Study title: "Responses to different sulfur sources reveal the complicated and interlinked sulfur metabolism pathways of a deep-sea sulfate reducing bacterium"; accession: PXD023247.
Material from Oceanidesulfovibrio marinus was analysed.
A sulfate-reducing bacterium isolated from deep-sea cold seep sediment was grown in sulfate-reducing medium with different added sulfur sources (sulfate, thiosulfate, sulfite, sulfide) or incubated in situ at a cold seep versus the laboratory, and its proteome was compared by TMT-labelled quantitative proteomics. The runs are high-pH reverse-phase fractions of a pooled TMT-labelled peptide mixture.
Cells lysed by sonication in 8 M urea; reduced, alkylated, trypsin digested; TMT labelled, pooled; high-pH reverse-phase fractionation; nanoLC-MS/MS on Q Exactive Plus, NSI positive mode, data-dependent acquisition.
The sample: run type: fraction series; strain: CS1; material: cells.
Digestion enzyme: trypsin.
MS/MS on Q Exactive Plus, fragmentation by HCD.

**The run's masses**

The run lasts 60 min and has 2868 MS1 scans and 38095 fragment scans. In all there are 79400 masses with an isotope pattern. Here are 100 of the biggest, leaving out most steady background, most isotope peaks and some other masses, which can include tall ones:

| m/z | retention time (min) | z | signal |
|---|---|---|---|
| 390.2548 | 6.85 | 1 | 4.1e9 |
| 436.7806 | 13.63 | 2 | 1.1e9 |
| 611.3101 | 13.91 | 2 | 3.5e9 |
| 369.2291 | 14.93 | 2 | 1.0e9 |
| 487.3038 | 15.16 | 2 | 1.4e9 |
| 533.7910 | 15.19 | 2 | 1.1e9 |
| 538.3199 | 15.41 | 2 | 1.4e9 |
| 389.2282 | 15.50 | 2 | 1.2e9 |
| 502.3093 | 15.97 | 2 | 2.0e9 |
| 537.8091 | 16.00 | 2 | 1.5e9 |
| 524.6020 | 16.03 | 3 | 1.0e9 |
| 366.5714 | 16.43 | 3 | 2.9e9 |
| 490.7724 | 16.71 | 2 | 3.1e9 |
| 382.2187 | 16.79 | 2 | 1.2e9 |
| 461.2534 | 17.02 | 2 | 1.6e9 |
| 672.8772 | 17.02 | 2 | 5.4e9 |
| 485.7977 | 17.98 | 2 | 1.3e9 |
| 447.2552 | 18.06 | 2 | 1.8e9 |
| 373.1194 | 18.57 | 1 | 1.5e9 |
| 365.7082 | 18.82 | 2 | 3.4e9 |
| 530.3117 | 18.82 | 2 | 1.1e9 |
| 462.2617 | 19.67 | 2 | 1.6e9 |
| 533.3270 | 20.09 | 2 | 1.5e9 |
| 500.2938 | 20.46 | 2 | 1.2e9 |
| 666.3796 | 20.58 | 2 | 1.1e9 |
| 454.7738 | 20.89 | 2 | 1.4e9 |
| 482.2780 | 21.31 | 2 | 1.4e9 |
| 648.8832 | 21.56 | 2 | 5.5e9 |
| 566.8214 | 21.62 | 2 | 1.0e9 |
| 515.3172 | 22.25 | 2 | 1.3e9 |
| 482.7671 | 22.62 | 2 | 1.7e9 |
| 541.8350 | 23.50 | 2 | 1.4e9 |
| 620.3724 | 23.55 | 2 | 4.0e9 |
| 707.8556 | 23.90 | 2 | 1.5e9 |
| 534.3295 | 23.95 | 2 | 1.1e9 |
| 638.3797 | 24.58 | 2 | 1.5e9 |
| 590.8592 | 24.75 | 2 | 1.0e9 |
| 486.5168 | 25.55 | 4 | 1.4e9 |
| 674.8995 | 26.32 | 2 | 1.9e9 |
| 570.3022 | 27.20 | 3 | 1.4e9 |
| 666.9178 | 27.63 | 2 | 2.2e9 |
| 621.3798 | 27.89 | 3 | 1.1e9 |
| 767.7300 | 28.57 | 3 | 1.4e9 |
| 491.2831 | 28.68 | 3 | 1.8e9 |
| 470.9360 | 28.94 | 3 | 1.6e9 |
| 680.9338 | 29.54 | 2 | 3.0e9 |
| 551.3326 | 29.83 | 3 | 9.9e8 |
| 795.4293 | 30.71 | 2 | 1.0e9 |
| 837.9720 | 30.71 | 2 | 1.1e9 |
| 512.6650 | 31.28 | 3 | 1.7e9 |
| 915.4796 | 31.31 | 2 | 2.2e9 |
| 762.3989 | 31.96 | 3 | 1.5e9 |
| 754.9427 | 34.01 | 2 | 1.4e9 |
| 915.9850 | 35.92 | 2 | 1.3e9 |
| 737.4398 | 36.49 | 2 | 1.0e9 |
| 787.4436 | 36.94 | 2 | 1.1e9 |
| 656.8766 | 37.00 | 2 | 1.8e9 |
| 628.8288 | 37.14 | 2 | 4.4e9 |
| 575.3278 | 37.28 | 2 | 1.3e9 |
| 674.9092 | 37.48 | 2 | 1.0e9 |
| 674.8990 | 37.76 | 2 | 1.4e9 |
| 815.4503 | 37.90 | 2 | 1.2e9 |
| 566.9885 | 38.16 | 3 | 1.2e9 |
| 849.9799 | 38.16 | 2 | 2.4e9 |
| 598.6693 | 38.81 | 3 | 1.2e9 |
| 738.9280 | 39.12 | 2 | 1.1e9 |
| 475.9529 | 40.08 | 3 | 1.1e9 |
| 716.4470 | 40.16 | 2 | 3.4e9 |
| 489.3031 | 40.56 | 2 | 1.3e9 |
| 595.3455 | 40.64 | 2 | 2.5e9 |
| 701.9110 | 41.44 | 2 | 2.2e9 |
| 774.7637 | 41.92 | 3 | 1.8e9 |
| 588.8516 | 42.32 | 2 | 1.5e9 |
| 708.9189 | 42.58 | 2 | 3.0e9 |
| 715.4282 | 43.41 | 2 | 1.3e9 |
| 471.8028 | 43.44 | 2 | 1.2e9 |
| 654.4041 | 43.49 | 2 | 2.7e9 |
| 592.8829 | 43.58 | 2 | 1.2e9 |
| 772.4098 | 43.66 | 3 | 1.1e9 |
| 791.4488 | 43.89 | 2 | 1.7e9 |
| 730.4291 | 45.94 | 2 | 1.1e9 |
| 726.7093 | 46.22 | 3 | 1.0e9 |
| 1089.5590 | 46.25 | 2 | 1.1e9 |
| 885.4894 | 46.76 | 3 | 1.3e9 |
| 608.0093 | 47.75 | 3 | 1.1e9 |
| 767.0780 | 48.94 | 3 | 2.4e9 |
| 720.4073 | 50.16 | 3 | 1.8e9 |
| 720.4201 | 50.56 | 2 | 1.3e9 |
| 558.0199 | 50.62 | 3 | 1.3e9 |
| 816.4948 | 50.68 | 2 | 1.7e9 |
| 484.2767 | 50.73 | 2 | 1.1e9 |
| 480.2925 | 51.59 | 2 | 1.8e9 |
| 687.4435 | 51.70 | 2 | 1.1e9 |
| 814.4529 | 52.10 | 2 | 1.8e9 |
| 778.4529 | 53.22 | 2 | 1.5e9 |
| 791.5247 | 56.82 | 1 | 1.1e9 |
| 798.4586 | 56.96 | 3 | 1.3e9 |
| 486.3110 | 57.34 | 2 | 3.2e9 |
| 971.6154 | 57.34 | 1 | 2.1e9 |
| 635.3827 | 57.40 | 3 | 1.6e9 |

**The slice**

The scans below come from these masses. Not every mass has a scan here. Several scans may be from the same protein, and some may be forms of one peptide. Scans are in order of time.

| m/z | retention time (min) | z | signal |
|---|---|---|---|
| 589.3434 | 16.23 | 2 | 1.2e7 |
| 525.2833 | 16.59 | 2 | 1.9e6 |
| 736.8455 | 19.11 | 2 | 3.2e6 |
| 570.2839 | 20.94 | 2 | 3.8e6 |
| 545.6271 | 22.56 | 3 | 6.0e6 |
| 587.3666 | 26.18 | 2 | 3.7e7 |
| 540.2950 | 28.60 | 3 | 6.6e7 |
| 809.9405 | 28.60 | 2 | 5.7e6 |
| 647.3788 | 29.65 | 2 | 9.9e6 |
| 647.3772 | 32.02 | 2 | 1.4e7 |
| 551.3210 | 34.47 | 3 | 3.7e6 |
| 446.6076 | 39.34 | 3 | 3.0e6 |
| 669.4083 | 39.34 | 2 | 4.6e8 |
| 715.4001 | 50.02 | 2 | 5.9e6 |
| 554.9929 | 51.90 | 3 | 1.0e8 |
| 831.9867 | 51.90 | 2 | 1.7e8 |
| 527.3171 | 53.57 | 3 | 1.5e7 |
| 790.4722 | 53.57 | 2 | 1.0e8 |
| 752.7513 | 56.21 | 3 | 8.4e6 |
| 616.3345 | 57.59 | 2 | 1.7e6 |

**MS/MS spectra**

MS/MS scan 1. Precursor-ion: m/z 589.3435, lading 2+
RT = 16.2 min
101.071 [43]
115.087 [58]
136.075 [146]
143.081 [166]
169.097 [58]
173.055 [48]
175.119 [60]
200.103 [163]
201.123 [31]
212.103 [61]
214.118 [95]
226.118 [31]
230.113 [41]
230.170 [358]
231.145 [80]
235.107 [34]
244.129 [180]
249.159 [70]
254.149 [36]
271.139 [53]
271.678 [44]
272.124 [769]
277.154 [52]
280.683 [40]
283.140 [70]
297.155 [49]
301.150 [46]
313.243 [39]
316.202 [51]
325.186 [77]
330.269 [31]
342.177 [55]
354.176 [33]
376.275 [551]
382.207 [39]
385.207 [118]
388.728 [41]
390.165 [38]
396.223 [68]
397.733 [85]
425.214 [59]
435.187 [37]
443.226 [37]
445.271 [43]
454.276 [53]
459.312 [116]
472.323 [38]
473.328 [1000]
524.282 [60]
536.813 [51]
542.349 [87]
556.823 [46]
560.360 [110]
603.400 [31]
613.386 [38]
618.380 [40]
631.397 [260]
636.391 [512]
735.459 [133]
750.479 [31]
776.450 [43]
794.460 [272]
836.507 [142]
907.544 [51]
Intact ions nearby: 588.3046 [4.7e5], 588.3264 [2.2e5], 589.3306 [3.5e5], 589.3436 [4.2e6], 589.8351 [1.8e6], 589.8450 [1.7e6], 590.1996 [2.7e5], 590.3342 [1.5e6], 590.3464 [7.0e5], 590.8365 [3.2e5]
Assignments:
- 376.28: y1 +K[TMT6plex]
- 473.33: y2 +P
- 636.39: y3 +Y
- 735.46: y4 +V
- 836.51: y5 +T
- 143.08: b2 +AA
- 214.12: b3 +A
- 342.18: b4 +Q
- 443.23: b5 +T
- 618.38: y3-H2O
- 425.21: b5-H2O
- 524.28: b6-H2O
- 115.09: a2
- 200.10: internal AQ
- 201.12: internal TV
- 212.10: internal QT-H2O
- 230.11: internal QT
- 271.14: internal AAQ
- 283.14: internal AQT-H2O
- 301.15: internal AQT
- 101.07: imm. Q
- 136.08: imm. Y
- 230.17: tag ion
Proposed peptide: AAAQTVYPK[TMT6plex]
ID confidence: 99%

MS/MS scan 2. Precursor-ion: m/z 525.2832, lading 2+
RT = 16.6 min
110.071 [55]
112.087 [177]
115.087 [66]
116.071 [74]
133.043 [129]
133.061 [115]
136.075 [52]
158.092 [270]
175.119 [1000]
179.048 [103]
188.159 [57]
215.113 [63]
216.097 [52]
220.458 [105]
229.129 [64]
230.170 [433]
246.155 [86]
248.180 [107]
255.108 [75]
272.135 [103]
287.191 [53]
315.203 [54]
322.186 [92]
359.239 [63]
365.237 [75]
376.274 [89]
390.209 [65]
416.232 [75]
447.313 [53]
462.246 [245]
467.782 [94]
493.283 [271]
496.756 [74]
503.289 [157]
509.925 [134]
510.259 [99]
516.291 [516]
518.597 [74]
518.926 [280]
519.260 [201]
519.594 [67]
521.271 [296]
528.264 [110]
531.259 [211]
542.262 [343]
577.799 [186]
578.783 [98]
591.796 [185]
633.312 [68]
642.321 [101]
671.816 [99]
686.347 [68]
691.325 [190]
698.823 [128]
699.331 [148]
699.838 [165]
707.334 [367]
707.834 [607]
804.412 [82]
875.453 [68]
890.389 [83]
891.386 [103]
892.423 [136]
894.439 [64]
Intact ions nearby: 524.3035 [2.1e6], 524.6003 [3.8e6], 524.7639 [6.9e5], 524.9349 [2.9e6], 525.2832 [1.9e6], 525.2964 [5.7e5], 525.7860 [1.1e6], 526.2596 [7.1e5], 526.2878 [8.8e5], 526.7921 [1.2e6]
Assignments:
- 175.12: y1 +R
- 246.16: y2 +A
- 359.24: y3 +L
- 691.33: b4
- 804.41: b5 +L
- 875.45: b6 +A
- 158.09: y1-NH3
- 229.13: y2-NH3
- 112.09: imm. R-NH3
- 230.17: tag ion
Proposed peptide: [TMT6plex]-MSNELAR
ID confidence: 95%

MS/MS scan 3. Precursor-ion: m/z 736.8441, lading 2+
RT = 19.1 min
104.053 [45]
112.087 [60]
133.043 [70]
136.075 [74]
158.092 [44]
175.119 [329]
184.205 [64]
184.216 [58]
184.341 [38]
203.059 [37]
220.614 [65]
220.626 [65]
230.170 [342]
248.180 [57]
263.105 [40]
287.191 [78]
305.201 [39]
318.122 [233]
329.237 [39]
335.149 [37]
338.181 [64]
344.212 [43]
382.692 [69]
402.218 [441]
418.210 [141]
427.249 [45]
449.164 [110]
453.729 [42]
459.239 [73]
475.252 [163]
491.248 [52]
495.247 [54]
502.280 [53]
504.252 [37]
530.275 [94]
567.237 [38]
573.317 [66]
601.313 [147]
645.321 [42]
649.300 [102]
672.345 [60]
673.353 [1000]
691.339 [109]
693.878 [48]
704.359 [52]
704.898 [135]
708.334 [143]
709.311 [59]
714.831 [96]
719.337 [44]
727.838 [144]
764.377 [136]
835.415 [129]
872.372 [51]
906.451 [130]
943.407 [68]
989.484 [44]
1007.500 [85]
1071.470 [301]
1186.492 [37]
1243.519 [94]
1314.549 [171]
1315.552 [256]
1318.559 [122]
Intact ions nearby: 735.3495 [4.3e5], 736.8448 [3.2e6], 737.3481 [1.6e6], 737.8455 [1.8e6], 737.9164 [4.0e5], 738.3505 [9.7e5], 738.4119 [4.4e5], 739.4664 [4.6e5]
Assignments:
- 175.12: y1 +R
- 335.15: y2 +C[Carbamidomethyl]
- 567.24: y4 +TM
- 709.31: y6 +AA
- 872.37: y7 +Y
- 943.41: y8 +A
- 1071.47: y10 +GA
- 1186.49: y11 +D
- 287.19: b1 +[TMT6plex]-G
- 402.22: b2 +D
- 459.24: b3 +G
- 530.28: b4 +A
- 601.31: b5 +A
- 764.38: b6 +Y
- 835.42: b7 +A
- 906.45: b8 +A
- 1007.50: b9 +T
- 158.09: y1-NH3
- 318.12: y2-NH3
- 449.16: y3-NH3
- 989.48: b9-H2O
- 502.28: a4
- 573.32: a5
- 727.84: precursor-H2O^2
- 104.05: imm. M
- 112.09: imm. R-NH3
- 133.04: imm. C(cam)
- 136.08: imm. Y
- 230.17: tag ion
Proposed peptide: [TMT6plex]-GDGAAYAATMC[Carbamidomethyl]R
ID confidence: 99%

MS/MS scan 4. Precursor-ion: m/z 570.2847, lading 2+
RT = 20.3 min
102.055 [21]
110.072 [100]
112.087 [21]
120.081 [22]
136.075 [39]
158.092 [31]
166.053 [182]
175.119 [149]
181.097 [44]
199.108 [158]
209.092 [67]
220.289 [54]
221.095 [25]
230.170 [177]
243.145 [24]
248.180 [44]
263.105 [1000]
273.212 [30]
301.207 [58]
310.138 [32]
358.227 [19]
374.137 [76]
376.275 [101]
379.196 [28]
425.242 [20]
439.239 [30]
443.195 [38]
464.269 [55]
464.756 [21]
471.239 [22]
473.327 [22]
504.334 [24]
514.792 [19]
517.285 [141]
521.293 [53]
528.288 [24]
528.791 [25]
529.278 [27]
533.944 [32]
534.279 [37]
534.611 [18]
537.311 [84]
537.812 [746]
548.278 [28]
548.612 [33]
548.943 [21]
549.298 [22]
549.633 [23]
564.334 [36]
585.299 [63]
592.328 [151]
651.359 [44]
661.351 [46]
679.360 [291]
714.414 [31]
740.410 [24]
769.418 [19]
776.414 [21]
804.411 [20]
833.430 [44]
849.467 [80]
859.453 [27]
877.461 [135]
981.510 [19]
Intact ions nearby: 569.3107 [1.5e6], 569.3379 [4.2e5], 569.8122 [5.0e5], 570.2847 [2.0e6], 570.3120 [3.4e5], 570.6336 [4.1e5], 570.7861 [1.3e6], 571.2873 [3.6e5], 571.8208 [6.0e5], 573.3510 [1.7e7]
Assignments:
- 166.05: y1 +M[Oxidation]
- 263.11: y2 +P
- 301.21: b1 +[TMT6plex]-A
- 464.27: b2 +Y
- 521.29: b3 +G
- 592.33: b4 +A
- 679.36: b5 +S
- 776.41: b6 +P
- 877.46: b7 +T
- 102.06: y1-CH4SO
- 199.11: y2-CH4SO
- 443.20: y4-H2O
- 661.35: b5-H2O
- 859.45: b7-H2O
- 273.21: a1
- 564.33: a4
- 849.47: a7
- 136.08: imm. Y
- 230.17: tag ion
Proposed peptide: [TMT6plex]-AYGASPTPM[Oxidation]
ID confidence: 99%

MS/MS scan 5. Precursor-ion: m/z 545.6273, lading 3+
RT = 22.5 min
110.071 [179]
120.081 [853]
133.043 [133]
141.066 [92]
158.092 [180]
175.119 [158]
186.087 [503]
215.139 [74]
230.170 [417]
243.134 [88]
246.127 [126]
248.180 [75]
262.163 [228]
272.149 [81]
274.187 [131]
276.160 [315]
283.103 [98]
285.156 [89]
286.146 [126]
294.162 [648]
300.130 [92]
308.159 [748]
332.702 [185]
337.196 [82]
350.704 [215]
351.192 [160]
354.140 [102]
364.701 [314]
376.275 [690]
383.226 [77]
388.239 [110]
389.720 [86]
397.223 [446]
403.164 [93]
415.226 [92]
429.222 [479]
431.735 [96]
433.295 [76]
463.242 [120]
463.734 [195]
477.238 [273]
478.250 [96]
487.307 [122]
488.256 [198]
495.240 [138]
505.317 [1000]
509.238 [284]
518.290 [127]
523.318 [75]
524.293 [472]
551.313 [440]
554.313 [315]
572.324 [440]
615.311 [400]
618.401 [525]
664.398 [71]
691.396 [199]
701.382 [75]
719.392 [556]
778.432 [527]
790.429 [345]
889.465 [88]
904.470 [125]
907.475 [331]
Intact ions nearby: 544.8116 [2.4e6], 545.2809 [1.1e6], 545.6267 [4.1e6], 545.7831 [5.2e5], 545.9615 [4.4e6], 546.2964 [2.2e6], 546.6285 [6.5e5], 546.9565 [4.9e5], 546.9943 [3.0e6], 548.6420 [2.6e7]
Assignments:
- 376.28: y1 +K[TMT6plex]
- 505.32: y2 +E
- 618.40: y3 +L
- 778.43: y4 +C[Carbamidomethyl]
- 389.72: y4^2
- 907.48: y5 +E
- 478.25: b2 +[TMT6plex]-M[Oxidation]T
- 615.31: b3 +H
- 308.16: b3^2
- 364.70: b4^2 +L
- 429.22: b5^2 +E
- 509.24: b6^2 +C[Carbamidomethyl]
- 487.31: y2-H2O
- 889.47: y5-H2O
- 551.31: b3-CH4SO
- 664.40: b4-CH4SO
- 524.29: precursor-CH4SO^3
- 403.16: internal LEC[Carbamidomethyl]
- 110.07: imm. H
- 133.04: imm. C(cam)
- 230.17: tag ion
Proposed peptide: [TMT6plex]-M[Oxidation]THLEC[Carbamidomethyl]LEK[TMT6plex]
ID confidence: 99%

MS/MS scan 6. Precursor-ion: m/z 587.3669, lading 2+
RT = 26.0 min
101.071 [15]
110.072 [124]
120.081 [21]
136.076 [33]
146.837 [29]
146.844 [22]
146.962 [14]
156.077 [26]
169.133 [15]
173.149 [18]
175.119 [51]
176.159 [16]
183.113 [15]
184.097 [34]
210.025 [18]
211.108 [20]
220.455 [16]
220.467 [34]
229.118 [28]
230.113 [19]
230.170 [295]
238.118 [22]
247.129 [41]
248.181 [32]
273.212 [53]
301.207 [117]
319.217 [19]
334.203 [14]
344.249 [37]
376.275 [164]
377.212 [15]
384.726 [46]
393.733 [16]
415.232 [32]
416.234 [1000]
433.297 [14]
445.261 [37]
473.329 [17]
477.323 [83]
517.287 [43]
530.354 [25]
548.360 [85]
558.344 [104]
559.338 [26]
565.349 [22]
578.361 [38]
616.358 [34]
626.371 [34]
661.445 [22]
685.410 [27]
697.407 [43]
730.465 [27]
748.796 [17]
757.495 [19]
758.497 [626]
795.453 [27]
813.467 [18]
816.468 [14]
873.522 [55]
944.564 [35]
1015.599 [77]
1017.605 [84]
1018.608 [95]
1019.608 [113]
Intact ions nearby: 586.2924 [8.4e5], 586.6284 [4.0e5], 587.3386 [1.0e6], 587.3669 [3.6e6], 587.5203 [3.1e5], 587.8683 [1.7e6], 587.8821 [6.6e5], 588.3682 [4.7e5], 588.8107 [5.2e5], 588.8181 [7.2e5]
Assignments:
- 376.28: y1 +K[TMT6plex]
- 477.32: y2 +T
- 548.36: y3 +A
- 661.45: y4 +L
- 758.50: y5 +P
- 873.52: y6 +D
- 301.21: b1 +[TMT6plex]-A
- 416.23: b2 +D
- 626.37: b4 +PL
- 697.41: b5 +A
- 530.35: y3-H2O
- 273.21: a1
- 578.36: precursor-H2O^2
- 230.17: tag ion
Proposed peptide: [TMT6plex]-ADPLATK[TMT6plex]
ID confidence: 99%

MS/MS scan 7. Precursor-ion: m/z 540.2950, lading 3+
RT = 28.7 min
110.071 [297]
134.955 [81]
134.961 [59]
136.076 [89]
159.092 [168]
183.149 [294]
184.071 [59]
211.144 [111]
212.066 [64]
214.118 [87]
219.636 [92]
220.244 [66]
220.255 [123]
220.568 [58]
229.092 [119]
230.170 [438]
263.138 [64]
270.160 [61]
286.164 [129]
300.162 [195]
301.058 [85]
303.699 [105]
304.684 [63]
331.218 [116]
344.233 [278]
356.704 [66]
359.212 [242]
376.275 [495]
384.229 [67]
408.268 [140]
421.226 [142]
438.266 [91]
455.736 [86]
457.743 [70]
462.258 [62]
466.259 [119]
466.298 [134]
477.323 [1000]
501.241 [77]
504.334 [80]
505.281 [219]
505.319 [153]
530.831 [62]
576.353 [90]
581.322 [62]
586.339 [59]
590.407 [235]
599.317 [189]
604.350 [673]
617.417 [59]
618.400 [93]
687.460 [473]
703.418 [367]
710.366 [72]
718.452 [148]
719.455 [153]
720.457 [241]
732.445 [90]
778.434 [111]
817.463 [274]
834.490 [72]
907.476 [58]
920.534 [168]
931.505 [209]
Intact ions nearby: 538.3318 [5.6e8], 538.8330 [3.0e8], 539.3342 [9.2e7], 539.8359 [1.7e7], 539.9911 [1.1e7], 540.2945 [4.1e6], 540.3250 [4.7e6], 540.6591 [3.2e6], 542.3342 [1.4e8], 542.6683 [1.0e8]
Relative to scan 5, the neutral mass is about 16.00 Da lighter. The peaks in common include that scan's y1, y2, y3, y4 and y5. Moved by the same mass, divided by the ion's charge: that scan's b2 to 462.26, b3 to 599.32, b3^2 to 300.16, b4^2 to 356.70, b5^2 to 421.23.
Assignments:
- 376.28: y1 +K[TMT6plex]
- 505.32: y2 +E
- 618.40: y3 +L
- 778.43: y4 +C[Carbamidomethyl]
- 907.48: y5 +E
- 462.26: b2 +[TMT6plex]-MT
- 599.32: b3 +H
- 300.16: b3^2
- 356.70: b4^2 +L
- 421.23: b5^2 +E
- 501.24: b6^2 +C[Carbamidomethyl]
- 110.07: imm. H
- 230.17: tag ion
Proposed peptide: [TMT6plex]-MTHLEC[Carbamidomethyl]LEK[TMT6plex]
ID confidence: 98%

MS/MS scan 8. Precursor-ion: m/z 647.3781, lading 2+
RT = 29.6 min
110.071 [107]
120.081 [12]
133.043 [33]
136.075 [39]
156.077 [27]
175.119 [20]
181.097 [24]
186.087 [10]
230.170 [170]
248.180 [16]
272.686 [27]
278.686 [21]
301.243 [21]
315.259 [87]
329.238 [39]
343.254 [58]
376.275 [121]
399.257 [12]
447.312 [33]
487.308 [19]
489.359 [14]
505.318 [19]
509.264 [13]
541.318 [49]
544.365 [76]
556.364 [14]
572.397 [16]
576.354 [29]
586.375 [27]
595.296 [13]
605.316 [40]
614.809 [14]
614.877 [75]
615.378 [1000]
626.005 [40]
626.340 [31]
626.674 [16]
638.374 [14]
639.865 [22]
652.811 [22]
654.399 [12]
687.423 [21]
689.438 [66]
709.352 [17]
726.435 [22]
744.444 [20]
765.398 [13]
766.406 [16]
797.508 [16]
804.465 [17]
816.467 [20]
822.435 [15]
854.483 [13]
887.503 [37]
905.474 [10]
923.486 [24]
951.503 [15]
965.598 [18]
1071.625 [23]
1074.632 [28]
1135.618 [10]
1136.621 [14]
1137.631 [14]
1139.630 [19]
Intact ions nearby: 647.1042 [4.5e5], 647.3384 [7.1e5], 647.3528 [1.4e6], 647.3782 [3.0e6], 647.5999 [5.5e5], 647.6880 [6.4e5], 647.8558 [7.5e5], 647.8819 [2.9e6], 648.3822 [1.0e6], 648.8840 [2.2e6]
Assignments:
- 376.28: y1 +K[TMT6plex]
- 505.32: y2 +E
- 576.35: y3 +A
- 689.44: y4 +I
- 804.47: y5 +D
- 951.50: y6 +M[Oxidation]
- 343.25: b1 +[TMT6plex]-I
- 605.32: b3 +M[Oxidation]D
- 487.31: y2-H2O
- 887.50: y6-CH4SO
- 541.32: b3-CH4SO
- 654.40: b4-CH4SO
- 854.48: b6-CH4SO
- 315.26: a1
- 615.38: precursor-CH4SO^2
- 638.37: precursor-H2O^2
- 230.17: tag ion
Proposed peptide: [TMT6plex]-IM[Oxidation]DIAEK[TMT6plex]
ID confidence: 99%

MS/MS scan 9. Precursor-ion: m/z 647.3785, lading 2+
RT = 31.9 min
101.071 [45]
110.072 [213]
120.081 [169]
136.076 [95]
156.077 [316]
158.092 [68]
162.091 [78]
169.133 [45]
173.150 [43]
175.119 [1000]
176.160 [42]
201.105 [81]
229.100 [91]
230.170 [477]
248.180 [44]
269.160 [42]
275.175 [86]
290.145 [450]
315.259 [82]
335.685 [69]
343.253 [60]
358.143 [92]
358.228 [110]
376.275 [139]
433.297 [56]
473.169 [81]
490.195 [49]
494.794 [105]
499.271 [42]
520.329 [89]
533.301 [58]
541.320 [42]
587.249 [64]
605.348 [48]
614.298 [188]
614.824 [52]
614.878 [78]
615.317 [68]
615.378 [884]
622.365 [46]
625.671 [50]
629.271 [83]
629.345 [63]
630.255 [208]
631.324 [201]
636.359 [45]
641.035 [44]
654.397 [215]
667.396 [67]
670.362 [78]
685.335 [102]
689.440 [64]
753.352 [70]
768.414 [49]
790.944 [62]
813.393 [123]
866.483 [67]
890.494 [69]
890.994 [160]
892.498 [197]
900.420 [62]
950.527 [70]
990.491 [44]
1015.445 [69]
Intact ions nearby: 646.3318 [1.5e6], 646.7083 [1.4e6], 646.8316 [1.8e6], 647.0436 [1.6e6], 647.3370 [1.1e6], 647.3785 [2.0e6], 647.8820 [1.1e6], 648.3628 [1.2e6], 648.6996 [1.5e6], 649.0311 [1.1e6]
Same precursor as scan 8, but 2 min later. The peaks in common include that scan's b1, y1 and y4.
Assignments:
- 376.28: y1 +K[TMT6plex]
- 689.44: y4 +IAE
- 343.25: b1 +[TMT6plex]-I
- 541.32: b3-CH4SO
- 315.26: a1
- 615.38: precursor-CH4SO^2
- 230.17: tag ion
Proposed peptide: [TMT6plex]-IM[Oxidation]DIAEK[TMT6plex]
ID confidence: 90%
Probable second peptide in the scan: [TMT6plex]-QSADK[TMT6plex]PWFSGK[TMT6plex] [z=3] - y2 433.30, y3 520.33, b4 631.32, y4 667.40, y6 950.53

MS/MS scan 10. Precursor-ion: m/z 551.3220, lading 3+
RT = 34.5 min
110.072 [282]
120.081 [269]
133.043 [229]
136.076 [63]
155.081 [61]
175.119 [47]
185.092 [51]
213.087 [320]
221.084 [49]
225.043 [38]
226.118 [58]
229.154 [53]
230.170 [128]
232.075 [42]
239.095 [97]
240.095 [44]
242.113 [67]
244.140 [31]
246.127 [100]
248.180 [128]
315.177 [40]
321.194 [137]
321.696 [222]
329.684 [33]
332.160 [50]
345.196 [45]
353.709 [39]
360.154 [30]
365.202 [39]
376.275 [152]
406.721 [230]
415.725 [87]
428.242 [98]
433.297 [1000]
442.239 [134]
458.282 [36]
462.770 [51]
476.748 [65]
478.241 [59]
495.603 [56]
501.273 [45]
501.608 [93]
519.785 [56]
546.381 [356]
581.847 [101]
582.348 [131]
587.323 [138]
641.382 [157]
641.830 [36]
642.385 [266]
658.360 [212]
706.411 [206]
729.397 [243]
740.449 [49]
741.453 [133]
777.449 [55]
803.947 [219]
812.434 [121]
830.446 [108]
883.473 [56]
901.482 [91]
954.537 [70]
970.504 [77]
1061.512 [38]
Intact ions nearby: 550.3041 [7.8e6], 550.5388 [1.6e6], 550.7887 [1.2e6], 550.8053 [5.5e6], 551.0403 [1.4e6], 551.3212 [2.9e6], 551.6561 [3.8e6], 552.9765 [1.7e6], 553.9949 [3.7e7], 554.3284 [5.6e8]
Assignments: -
Proposed peptide: unassigned

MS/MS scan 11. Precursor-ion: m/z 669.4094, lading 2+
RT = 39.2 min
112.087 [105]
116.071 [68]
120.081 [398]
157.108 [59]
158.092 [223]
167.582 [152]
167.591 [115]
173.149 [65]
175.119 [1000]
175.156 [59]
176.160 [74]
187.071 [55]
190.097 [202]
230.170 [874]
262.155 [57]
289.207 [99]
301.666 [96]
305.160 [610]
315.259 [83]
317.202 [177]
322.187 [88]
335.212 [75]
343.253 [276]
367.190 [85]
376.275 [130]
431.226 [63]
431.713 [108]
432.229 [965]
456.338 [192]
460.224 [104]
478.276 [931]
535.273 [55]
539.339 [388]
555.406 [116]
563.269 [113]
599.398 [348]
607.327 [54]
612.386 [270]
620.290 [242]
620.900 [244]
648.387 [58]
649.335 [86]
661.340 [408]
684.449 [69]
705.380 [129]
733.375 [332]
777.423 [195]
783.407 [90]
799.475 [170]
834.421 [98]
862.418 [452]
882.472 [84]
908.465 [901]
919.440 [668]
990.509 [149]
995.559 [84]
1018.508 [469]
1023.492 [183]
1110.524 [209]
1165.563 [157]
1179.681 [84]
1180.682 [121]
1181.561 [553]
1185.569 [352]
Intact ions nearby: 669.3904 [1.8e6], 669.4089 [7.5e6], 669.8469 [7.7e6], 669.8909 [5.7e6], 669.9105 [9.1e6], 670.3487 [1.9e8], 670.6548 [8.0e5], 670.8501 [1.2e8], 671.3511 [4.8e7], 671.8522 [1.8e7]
Assignments:
- 376.28: y1 +K[TMT6plex]
- 539.34: y2 +Y
- 783.41: y4 +ED
- 882.47: y5 +V
- 995.56: y6 +L
- 343.25: b1 +[TMT6plex]-L
- 456.34: b2 +L
- 555.41: b3 +V
- 684.45: b4 +E
- 799.48: b5 +D
- 315.26: a1
- 230.17: tag ion
Proposed peptide: [TMT6plex]-LLVEDYK[TMT6plex]
ID confidence: 90%
Probable second peptide in the scan: [TMT6plex]-SDMGLEGVFR [z=2] - y1 175.12, y2 322.19, b2 432.23, y4 478.28, b3 563.27, b4 620.29, b5 733.38, y7 777.42, b6 862.42, y8 908.47, b7 919.44, b8 1018.51, y9 1023.49

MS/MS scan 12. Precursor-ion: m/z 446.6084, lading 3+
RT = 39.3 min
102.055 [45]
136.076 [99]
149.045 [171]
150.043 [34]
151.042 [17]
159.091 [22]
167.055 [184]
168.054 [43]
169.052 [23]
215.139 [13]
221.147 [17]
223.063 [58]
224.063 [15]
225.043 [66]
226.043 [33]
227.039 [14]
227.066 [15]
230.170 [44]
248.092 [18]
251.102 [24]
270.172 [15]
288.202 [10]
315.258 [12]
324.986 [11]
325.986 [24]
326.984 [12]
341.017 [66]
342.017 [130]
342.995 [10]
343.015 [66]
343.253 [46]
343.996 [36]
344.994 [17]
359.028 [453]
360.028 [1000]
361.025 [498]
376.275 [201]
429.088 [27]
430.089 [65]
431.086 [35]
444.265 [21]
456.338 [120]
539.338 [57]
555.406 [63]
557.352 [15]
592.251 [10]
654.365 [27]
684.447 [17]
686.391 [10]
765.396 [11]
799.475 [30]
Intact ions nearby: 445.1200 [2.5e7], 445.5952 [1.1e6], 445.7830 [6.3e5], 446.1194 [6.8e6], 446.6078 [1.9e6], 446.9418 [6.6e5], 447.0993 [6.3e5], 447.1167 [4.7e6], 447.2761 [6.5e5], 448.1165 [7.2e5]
The same neutral mass as scan 11, in a different charge state and at about the same time. Recurring here: that scan's b1, b2, b3, b4, b5, y1 and y2.
Assignments:
- 376.28: y1 +K[TMT6plex]
- 539.34: y2 +Y
- 270.17: y2^2
- 654.37: y3 +D
- 343.25: b1 +[TMT6plex]-L
- 456.34: b2 +L
- 555.41: b3 +V
- 684.45: b4 +E
- 799.48: b5 +D
- 765.40: y4-H2O
- 315.26: a1
- 102.06: imm. E
- 136.08: imm. Y
- 230.17: tag ion
Proposed peptide: [TMT6plex]-LLVEDYK[TMT6plex]
ID confidence: 99%

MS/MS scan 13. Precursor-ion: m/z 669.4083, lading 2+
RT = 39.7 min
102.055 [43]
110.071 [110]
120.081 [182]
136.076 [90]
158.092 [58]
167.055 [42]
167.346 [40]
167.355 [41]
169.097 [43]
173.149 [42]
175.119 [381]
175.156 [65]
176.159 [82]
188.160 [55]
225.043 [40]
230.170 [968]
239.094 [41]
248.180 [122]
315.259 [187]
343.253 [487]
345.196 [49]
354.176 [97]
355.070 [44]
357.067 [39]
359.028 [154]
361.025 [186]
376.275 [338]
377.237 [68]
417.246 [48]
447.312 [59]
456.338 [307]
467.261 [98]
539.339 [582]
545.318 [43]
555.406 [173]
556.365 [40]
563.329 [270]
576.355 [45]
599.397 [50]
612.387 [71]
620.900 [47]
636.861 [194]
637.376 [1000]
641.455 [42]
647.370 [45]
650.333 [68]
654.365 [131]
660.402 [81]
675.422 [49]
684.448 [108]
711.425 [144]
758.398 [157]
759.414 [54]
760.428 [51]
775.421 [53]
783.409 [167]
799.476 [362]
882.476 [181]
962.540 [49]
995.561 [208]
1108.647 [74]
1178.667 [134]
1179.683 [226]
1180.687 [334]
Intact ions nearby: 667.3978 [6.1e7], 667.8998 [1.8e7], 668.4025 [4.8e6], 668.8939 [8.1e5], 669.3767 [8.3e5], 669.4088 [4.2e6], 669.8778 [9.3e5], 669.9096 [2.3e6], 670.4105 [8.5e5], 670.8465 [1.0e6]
The same neutral mass as scan 12, at another charge and at about the same time. Shared peaks include that scan's b1, b2, b3, b4, b5, y1, y2 and y3.
Assignments:
- 376.28: y1 +K[TMT6plex]
- 539.34: y2 +Y
- 654.37: y3 +D
- 783.41: y4 +E
- 882.48: y5 +V
- 995.56: y6 +L
- 343.25: b1 +[TMT6plex]-L
- 456.34: b2 +L
- 555.41: b3 +V
- 684.45: b4 +E
- 799.48: b5 +D
- 962.54: b6 +Y
- 315.26: a1
- 660.40: precursor-H2O^2
- 102.06: imm. E
- 136.08: imm. Y
- 230.17: tag ion
Proposed peptide: [TMT6plex]-LLVEDYK[TMT6plex]
ID confidence: 99%

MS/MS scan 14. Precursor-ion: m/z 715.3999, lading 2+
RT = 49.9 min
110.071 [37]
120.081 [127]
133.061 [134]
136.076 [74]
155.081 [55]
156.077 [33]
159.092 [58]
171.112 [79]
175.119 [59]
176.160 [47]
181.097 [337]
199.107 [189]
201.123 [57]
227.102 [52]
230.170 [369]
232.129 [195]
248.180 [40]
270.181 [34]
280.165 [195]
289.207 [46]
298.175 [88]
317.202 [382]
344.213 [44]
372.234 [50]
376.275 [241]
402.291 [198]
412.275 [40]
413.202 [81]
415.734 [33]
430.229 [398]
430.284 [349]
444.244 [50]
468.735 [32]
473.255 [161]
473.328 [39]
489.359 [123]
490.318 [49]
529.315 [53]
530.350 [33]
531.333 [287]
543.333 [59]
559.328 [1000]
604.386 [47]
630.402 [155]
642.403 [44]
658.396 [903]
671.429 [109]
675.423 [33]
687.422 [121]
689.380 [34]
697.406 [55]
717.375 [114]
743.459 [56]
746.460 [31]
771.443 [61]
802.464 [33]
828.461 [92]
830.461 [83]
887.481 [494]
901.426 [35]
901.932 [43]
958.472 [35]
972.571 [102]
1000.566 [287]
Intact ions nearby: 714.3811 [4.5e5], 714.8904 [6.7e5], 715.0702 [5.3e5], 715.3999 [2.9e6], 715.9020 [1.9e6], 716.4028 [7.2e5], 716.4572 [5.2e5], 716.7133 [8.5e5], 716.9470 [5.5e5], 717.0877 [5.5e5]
Assignments:
- 133.06: y1 +N
- 232.13: y2 +V
- 430.23: y4 +PT
- 344.21: b1 +[TMT6plex]-N
- 473.26: b2 +E
- 717.38: b4 +PF
- 830.46: b5 +I
- 887.48: b6 +G
- 1000.57: b7 +I
- 413.20: y4-NH3
- 689.38: a4
- 802.46: a5
- 972.57: a7
- 280.17: internal PTV-H2O
- 298.18: internal PTV
- 120.08: imm. F
- 230.17: tag ion
Proposed peptide: [TMT6plex]-NEPFIGIPTVN
ID confidence: 99%

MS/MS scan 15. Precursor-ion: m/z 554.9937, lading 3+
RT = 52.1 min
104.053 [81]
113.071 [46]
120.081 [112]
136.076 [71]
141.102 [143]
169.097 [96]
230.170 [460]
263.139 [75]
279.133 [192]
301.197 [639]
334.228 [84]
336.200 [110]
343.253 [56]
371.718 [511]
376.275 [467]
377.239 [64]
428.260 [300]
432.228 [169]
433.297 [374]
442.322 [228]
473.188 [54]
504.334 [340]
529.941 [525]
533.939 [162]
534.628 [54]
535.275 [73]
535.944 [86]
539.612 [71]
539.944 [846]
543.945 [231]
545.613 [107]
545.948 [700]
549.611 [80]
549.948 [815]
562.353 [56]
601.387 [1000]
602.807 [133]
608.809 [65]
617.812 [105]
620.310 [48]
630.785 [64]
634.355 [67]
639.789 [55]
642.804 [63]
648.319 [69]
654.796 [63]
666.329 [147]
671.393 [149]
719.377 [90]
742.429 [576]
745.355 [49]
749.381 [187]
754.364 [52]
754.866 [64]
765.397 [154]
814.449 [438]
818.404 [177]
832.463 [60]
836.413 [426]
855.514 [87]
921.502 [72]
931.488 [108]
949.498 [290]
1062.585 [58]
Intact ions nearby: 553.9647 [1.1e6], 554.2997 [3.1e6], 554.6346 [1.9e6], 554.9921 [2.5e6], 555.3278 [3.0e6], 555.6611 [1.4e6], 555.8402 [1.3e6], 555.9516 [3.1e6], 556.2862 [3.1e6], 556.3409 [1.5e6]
Assignments:
- 376.28: y1 +K[TMT6plex]
- 433.30: y2 +G
- 504.33: y3 +A
- 601.39: y4 +P
- 301.20: y4^2
- 377.24: b1 +[TMT6plex]-F
- 634.36: b3 +WA
- 749.38: b4 +D
- 836.41: b5 +S
- 949.50: b6 +I
- 1062.59: b7 +I
- 818.40: b5-H2O
- 931.49: b6-H2O
- 921.50: a6
- 120.08: imm. F
- 230.17: tag ion
Proposed peptide: [TMT6plex]-FWADSIIPAGK[TMT6plex]
ID confidence: 99%

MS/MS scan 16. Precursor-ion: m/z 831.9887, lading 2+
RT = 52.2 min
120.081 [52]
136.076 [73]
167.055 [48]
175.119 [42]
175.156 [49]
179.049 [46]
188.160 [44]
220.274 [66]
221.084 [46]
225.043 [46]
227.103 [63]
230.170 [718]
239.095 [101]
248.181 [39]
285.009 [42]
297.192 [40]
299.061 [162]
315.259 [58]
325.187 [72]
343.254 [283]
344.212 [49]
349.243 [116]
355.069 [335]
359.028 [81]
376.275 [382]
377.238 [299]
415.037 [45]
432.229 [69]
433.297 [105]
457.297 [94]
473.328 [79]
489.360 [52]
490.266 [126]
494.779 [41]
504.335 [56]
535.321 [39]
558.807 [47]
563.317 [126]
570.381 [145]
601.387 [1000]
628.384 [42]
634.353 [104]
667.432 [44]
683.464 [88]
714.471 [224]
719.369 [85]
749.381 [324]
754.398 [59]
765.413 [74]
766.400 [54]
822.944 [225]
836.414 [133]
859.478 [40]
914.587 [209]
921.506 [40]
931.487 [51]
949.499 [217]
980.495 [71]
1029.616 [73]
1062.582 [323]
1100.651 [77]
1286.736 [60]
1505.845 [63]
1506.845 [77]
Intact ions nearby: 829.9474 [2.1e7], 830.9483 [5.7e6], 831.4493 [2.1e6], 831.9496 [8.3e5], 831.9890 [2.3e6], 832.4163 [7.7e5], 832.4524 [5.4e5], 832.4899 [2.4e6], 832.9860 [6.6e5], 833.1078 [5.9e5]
Same neutral mass as scan 15, in a different charge state and at about the same time. The peaks in common include that scan's b4, b5, b6, b7, y1, y2, y3 and y4.
Assignments:
- 376.28: y1 +K[TMT6plex]
- 433.30: y2 +G
- 504.34: y3 +A
- 601.39: y4 +P
- 714.47: y5 +I
- 914.59: y7 +SI
- 1029.62: y8 +D
- 1100.65: y9 +A
- 1286.74: y10 +W
- 377.24: b1 +[TMT6plex]-F
- 563.32: b2 +W
- 634.35: b3 +A
- 749.38: b4 +D
- 836.41: b5 +S
- 949.50: b6 +I
- 1062.58: b7 +I
- 931.49: b6-H2O
- 349.24: a1
- 535.32: a2
- 921.51: a6
- 120.08: imm. F
- 230.17: tag ion
Proposed peptide: [TMT6plex]-FWADSIIPAGK[TMT6plex]
ID confidence: 99%

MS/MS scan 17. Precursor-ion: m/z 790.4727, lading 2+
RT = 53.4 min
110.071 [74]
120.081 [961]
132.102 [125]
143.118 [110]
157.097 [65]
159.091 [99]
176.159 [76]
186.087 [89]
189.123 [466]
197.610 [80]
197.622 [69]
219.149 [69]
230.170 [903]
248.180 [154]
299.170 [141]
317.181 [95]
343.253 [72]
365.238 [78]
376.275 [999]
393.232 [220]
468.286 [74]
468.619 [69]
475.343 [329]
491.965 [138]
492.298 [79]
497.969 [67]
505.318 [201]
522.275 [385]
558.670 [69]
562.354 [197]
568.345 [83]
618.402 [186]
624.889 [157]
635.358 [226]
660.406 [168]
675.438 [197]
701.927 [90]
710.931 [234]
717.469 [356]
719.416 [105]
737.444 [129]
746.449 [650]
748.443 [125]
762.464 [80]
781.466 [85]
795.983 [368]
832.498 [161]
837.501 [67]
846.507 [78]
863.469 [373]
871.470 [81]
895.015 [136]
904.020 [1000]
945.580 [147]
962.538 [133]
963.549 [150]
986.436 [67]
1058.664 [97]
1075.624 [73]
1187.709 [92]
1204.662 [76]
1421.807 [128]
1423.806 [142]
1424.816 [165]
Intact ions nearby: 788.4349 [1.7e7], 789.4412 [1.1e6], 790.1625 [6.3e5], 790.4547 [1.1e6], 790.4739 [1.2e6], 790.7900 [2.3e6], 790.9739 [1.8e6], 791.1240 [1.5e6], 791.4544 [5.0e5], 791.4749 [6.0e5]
Assignments:
- 376.28: y1 +K[TMT6plex]
- 505.32: y2 +E
- 618.40: y3 +L
- 717.47: y4 +V
- 832.50: y5 +D
- 945.58: y6 +L
- 1058.66: y7 +I
- 1187.71: y8 +E
- 393.23: b1 +[TMT6plex]-Y
- 522.28: b2 +E
- 635.36: b3 +I
- 748.44: b4 +L
- 863.47: b5 +D
- 962.54: b6 +V
- 1075.62: b7 +L
- 1204.66: b8 +E
- 365.24: a1
- 781.47: precursor-H2O^2
- 230.17: tag ion
- 963.55: b6 isotope
Proposed peptide: [TMT6plex]-YEILDVLEK[TMT6plex]
ID confidence: 99%

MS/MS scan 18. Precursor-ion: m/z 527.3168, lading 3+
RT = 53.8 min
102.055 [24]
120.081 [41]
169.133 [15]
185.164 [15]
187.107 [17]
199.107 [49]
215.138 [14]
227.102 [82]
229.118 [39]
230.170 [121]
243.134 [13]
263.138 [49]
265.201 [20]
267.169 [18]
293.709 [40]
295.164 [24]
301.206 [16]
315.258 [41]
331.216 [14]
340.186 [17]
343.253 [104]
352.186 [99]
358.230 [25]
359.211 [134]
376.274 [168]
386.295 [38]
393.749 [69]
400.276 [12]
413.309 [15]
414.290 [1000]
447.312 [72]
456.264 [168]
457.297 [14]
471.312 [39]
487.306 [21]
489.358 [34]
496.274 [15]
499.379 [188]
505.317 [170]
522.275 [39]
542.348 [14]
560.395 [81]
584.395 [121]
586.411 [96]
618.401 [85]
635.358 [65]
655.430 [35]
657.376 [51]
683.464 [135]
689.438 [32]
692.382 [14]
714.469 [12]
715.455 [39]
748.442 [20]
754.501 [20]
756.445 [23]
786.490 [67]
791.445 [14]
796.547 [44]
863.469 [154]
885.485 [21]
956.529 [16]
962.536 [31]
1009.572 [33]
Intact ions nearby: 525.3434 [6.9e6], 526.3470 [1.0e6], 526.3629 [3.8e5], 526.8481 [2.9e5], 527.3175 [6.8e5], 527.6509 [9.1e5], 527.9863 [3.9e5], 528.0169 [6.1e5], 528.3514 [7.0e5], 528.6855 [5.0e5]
Same neutral mass as scan 17, in a different charge state and at about the same time. Recurring here: scan 17's b2, b3, b4, b5, b6, y1, y2 and y3.
Assignments:
- 376.27: y1 +K[TMT6plex]
- 505.32: y2 +E
- 618.40: y3 +L
- 522.28: b2 +[TMT6plex]-YE
- 635.36: b3 +I
- 748.44: b4 +L
- 863.47: b5 +D
- 962.54: b6 +V
- 487.31: y2-H2O
- 102.06: imm. E
- 230.17: tag ion
Proposed peptide: [TMT6plex]-YEILDVLEK[TMT6plex]
ID confidence: 98%

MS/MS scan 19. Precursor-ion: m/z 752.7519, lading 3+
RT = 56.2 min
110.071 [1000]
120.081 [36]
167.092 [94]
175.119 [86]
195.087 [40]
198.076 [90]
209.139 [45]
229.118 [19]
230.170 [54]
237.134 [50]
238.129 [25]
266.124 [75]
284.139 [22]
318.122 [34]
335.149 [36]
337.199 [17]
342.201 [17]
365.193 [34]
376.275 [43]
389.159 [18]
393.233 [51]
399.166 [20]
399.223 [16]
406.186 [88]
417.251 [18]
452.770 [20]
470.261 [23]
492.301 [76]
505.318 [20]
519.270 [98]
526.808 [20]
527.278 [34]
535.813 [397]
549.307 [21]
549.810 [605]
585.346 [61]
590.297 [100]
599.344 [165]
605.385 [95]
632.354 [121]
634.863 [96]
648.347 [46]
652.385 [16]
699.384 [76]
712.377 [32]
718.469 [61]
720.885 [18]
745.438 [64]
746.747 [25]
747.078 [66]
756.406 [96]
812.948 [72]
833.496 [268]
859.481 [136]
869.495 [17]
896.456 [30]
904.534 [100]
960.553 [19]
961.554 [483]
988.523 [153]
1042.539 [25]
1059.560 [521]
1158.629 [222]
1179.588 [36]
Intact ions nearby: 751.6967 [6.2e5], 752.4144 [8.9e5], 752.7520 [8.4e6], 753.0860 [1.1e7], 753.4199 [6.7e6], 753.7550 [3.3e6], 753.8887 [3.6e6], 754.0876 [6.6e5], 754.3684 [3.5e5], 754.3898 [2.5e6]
Assignments:
- 175.12: y1 +R
- 335.15: y2 +C[Carbamidomethyl]
- 406.19: y3 +A
- 519.27: y4 +L
- 632.35: y5 +L
- 745.44: y6 +L
- 859.48: y7 +N
- 988.52: y8 +E
- 1059.56: y9 +A
- 1158.63: y10 +V
- 648.35: y11^2 +H
- 712.38: y13^2 +AG
- 393.23: b1 +[TMT6plex]-Y
- 492.30: b2 +V
- 605.39: b3 +L
- 718.47: b4 +L
- 833.50: b5 +D
- 904.53: b6 +A
- 961.55: b7 +G
- 549.81: b8^2 +H
- 599.34: b9^2 +V
- 634.86: b10^2 +A
- 699.38: b11^2 +E
- 756.41: b12^2 +N
- 812.95: b13^2 +L
- 869.50: b14^2 +L
- 318.12: y2-NH3
- 389.16: y3-NH3
- 1042.54: y9-NH3
- 746.75: precursor-H2O^3
- 747.08: precursor-NH3^3
- 167.09: internal GH-CO
- 195.09: internal GH
- 209.14: internal HV-CO
- 229.12: internal LD
- 237.13: internal HV
- 266.12: internal AGH
- 342.20: internal LLD
- 365.19: internal AGHV
- 470.26: internal ENLL
- 110.07: imm. H
- 230.17: tag ion
Proposed peptide: [TMT6plex]-YVLLDAGHVAENLLLAC[Carbamidomethyl]R
ID confidence: 99%

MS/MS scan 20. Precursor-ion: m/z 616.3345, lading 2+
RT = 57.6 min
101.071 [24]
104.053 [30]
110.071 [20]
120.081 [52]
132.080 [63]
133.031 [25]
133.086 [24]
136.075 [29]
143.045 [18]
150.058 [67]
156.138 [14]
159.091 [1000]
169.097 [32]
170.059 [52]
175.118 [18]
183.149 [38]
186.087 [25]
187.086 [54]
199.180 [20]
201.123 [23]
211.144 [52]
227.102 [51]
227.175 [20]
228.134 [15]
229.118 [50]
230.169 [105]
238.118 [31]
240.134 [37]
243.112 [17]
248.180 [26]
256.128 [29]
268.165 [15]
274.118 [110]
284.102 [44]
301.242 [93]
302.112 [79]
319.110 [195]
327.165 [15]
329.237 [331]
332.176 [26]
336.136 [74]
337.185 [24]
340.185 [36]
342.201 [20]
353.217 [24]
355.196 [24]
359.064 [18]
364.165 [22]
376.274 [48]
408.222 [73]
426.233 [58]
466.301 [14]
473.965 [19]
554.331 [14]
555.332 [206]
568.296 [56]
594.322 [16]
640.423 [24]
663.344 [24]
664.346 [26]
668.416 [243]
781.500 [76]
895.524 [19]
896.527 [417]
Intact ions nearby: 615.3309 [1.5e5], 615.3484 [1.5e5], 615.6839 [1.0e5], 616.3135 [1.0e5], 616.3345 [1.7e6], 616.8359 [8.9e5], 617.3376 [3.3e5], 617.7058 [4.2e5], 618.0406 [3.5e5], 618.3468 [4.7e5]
Assignments:
- 150.06: y1 +M
- 336.14: y2 +W
- 329.24: b1 +[TMT6plex]-V
- 555.33: b3 +PE
- 668.42: b4 +I
- 781.50: b5 +L
- 896.53: b6 +D
- 301.24: a1
- 640.42: a4
- 199.18: internal IL-CO
- 201.12: internal LD-CO
- 227.10: internal PE
- 227.18: internal IL
- 229.12: internal LD
- 274.12: internal DW-CO
- 302.11: internal DW
- 340.19: internal PEI
- 342.20: internal ILD
- 568.30: internal PEILD
- 104.05: imm. M
- 159.09: imm. W
- 230.17: tag ion
Proposed peptide: [TMT6plex]-VPEILDWM
ID confidence: 99%

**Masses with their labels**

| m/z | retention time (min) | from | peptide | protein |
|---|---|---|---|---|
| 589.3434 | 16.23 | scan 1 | AAAQTVYPK[TMT6plex] | C4-dicarboxylate ABC transporter substrate-binding protein (A0A6P1ZK02) |
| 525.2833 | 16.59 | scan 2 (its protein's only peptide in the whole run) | [TMT6plex]-MSNELAR | Helix-turn-helix domain-containing protein (A0ABX6NGM3) (rests on one peptide) |
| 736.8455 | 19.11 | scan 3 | [TMT6plex]-GDGAAYAATMC[Carbamidomethyl]R | SagB/ThcOx family dehydrogenase (A0ABX6NFF8) |
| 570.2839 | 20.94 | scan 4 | [TMT6plex]-AYGASPTPM[Oxidation] | C4-dicarboxylate ABC transporter substrate-binding protein (A0A6P1ZK02) |
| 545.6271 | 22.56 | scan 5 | [TMT6plex]-M[Oxidation]THLEC[Carbamidomethyl]LEK[TMT6plex] | Uncharacterized protein (A0A6P1ZKW6) |
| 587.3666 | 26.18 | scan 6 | [TMT6plex]-ADPLATK[TMT6plex] | Uncharacterized protein (A0A6P1ZKW6) |
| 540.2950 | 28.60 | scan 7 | [TMT6plex]-MTHLEC[Carbamidomethyl]LEK[TMT6plex] | Uncharacterized protein (A0A6P1ZKW6) |
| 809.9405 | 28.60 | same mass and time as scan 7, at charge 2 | [TMT6plex]-MTHLEC[Carbamidomethyl]LEK[TMT6plex] | Uncharacterized protein (A0A6P1ZKW6) |
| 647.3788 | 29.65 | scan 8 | [TMT6plex]-IM[Oxidation]DIAEK[TMT6plex] | Uncharacterized protein (A0A6P1ZKW6) |
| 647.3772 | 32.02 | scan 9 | [TMT6plex]-IM[Oxidation]DIAEK[TMT6plex] | Uncharacterized protein (A0A6P1ZKW6) |
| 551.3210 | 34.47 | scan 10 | unknown | - |
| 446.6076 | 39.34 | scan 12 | [TMT6plex]-LLVEDYK[TMT6plex] | C4-dicarboxylate ABC transporter substrate-binding protein (A0A6P1ZK02) |
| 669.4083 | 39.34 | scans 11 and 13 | [TMT6plex]-LLVEDYK[TMT6plex] | C4-dicarboxylate ABC transporter substrate-binding protein (A0A6P1ZK02) |
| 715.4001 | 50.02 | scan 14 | [TMT6plex]-NEPFIGIPTVN | C4-dicarboxylate ABC transporter substrate-binding protein (A0A6P1ZK02) |
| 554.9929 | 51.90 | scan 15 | [TMT6plex]-FWADSIIPAGK[TMT6plex] | C4-dicarboxylate ABC transporter substrate-binding protein (A0A6P1ZK02) |
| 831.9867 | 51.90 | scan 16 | [TMT6plex]-FWADSIIPAGK[TMT6plex] | C4-dicarboxylate ABC transporter substrate-binding protein (A0A6P1ZK02) |
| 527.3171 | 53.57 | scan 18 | [TMT6plex]-YEILDVLEK[TMT6plex] | Uncharacterized protein (A0A6P1ZKW6) |
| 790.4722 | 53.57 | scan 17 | [TMT6plex]-YEILDVLEK[TMT6plex] | Uncharacterized protein (A0A6P1ZKW6) |
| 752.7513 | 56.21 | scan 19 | [TMT6plex]-YVLLDAGHVAENLLLAC[Carbamidomethyl]R | SagB/ThcOx family dehydrogenase (A0ABX6NFF8) |
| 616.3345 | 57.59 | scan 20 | [TMT6plex]-VPEILDWM | C4-dicarboxylate ABC transporter substrate-binding protein (A0A6P1ZK02) |

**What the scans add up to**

- Scans 1, 4, 11, 12, 13, 14, 15, 16 and 20: 6 peptides of C4-dicarboxylate ABC transporter substrate-binding protein (DQK91_04470, A0A6P1ZK02). These scans cover residues 119-126, 182-197, 238-248, 266-276 and 311-319 of its 349 residues.
- Scans 3 and 19: 2 peptides of SagB/ThcOx family dehydrogenase (E8L03_08870, A0ABX6NFF8). These scans cover residues 140-151 and 183-200 of its 519 residues.
- Scans 5, 6, 7, 8, 9, 17 and 18: 4 peptides of Uncharacterized protein (DQK91_08250, A0A6P1ZKW6). These scans cover residues 1-9 and 32-54 of its 87 residues.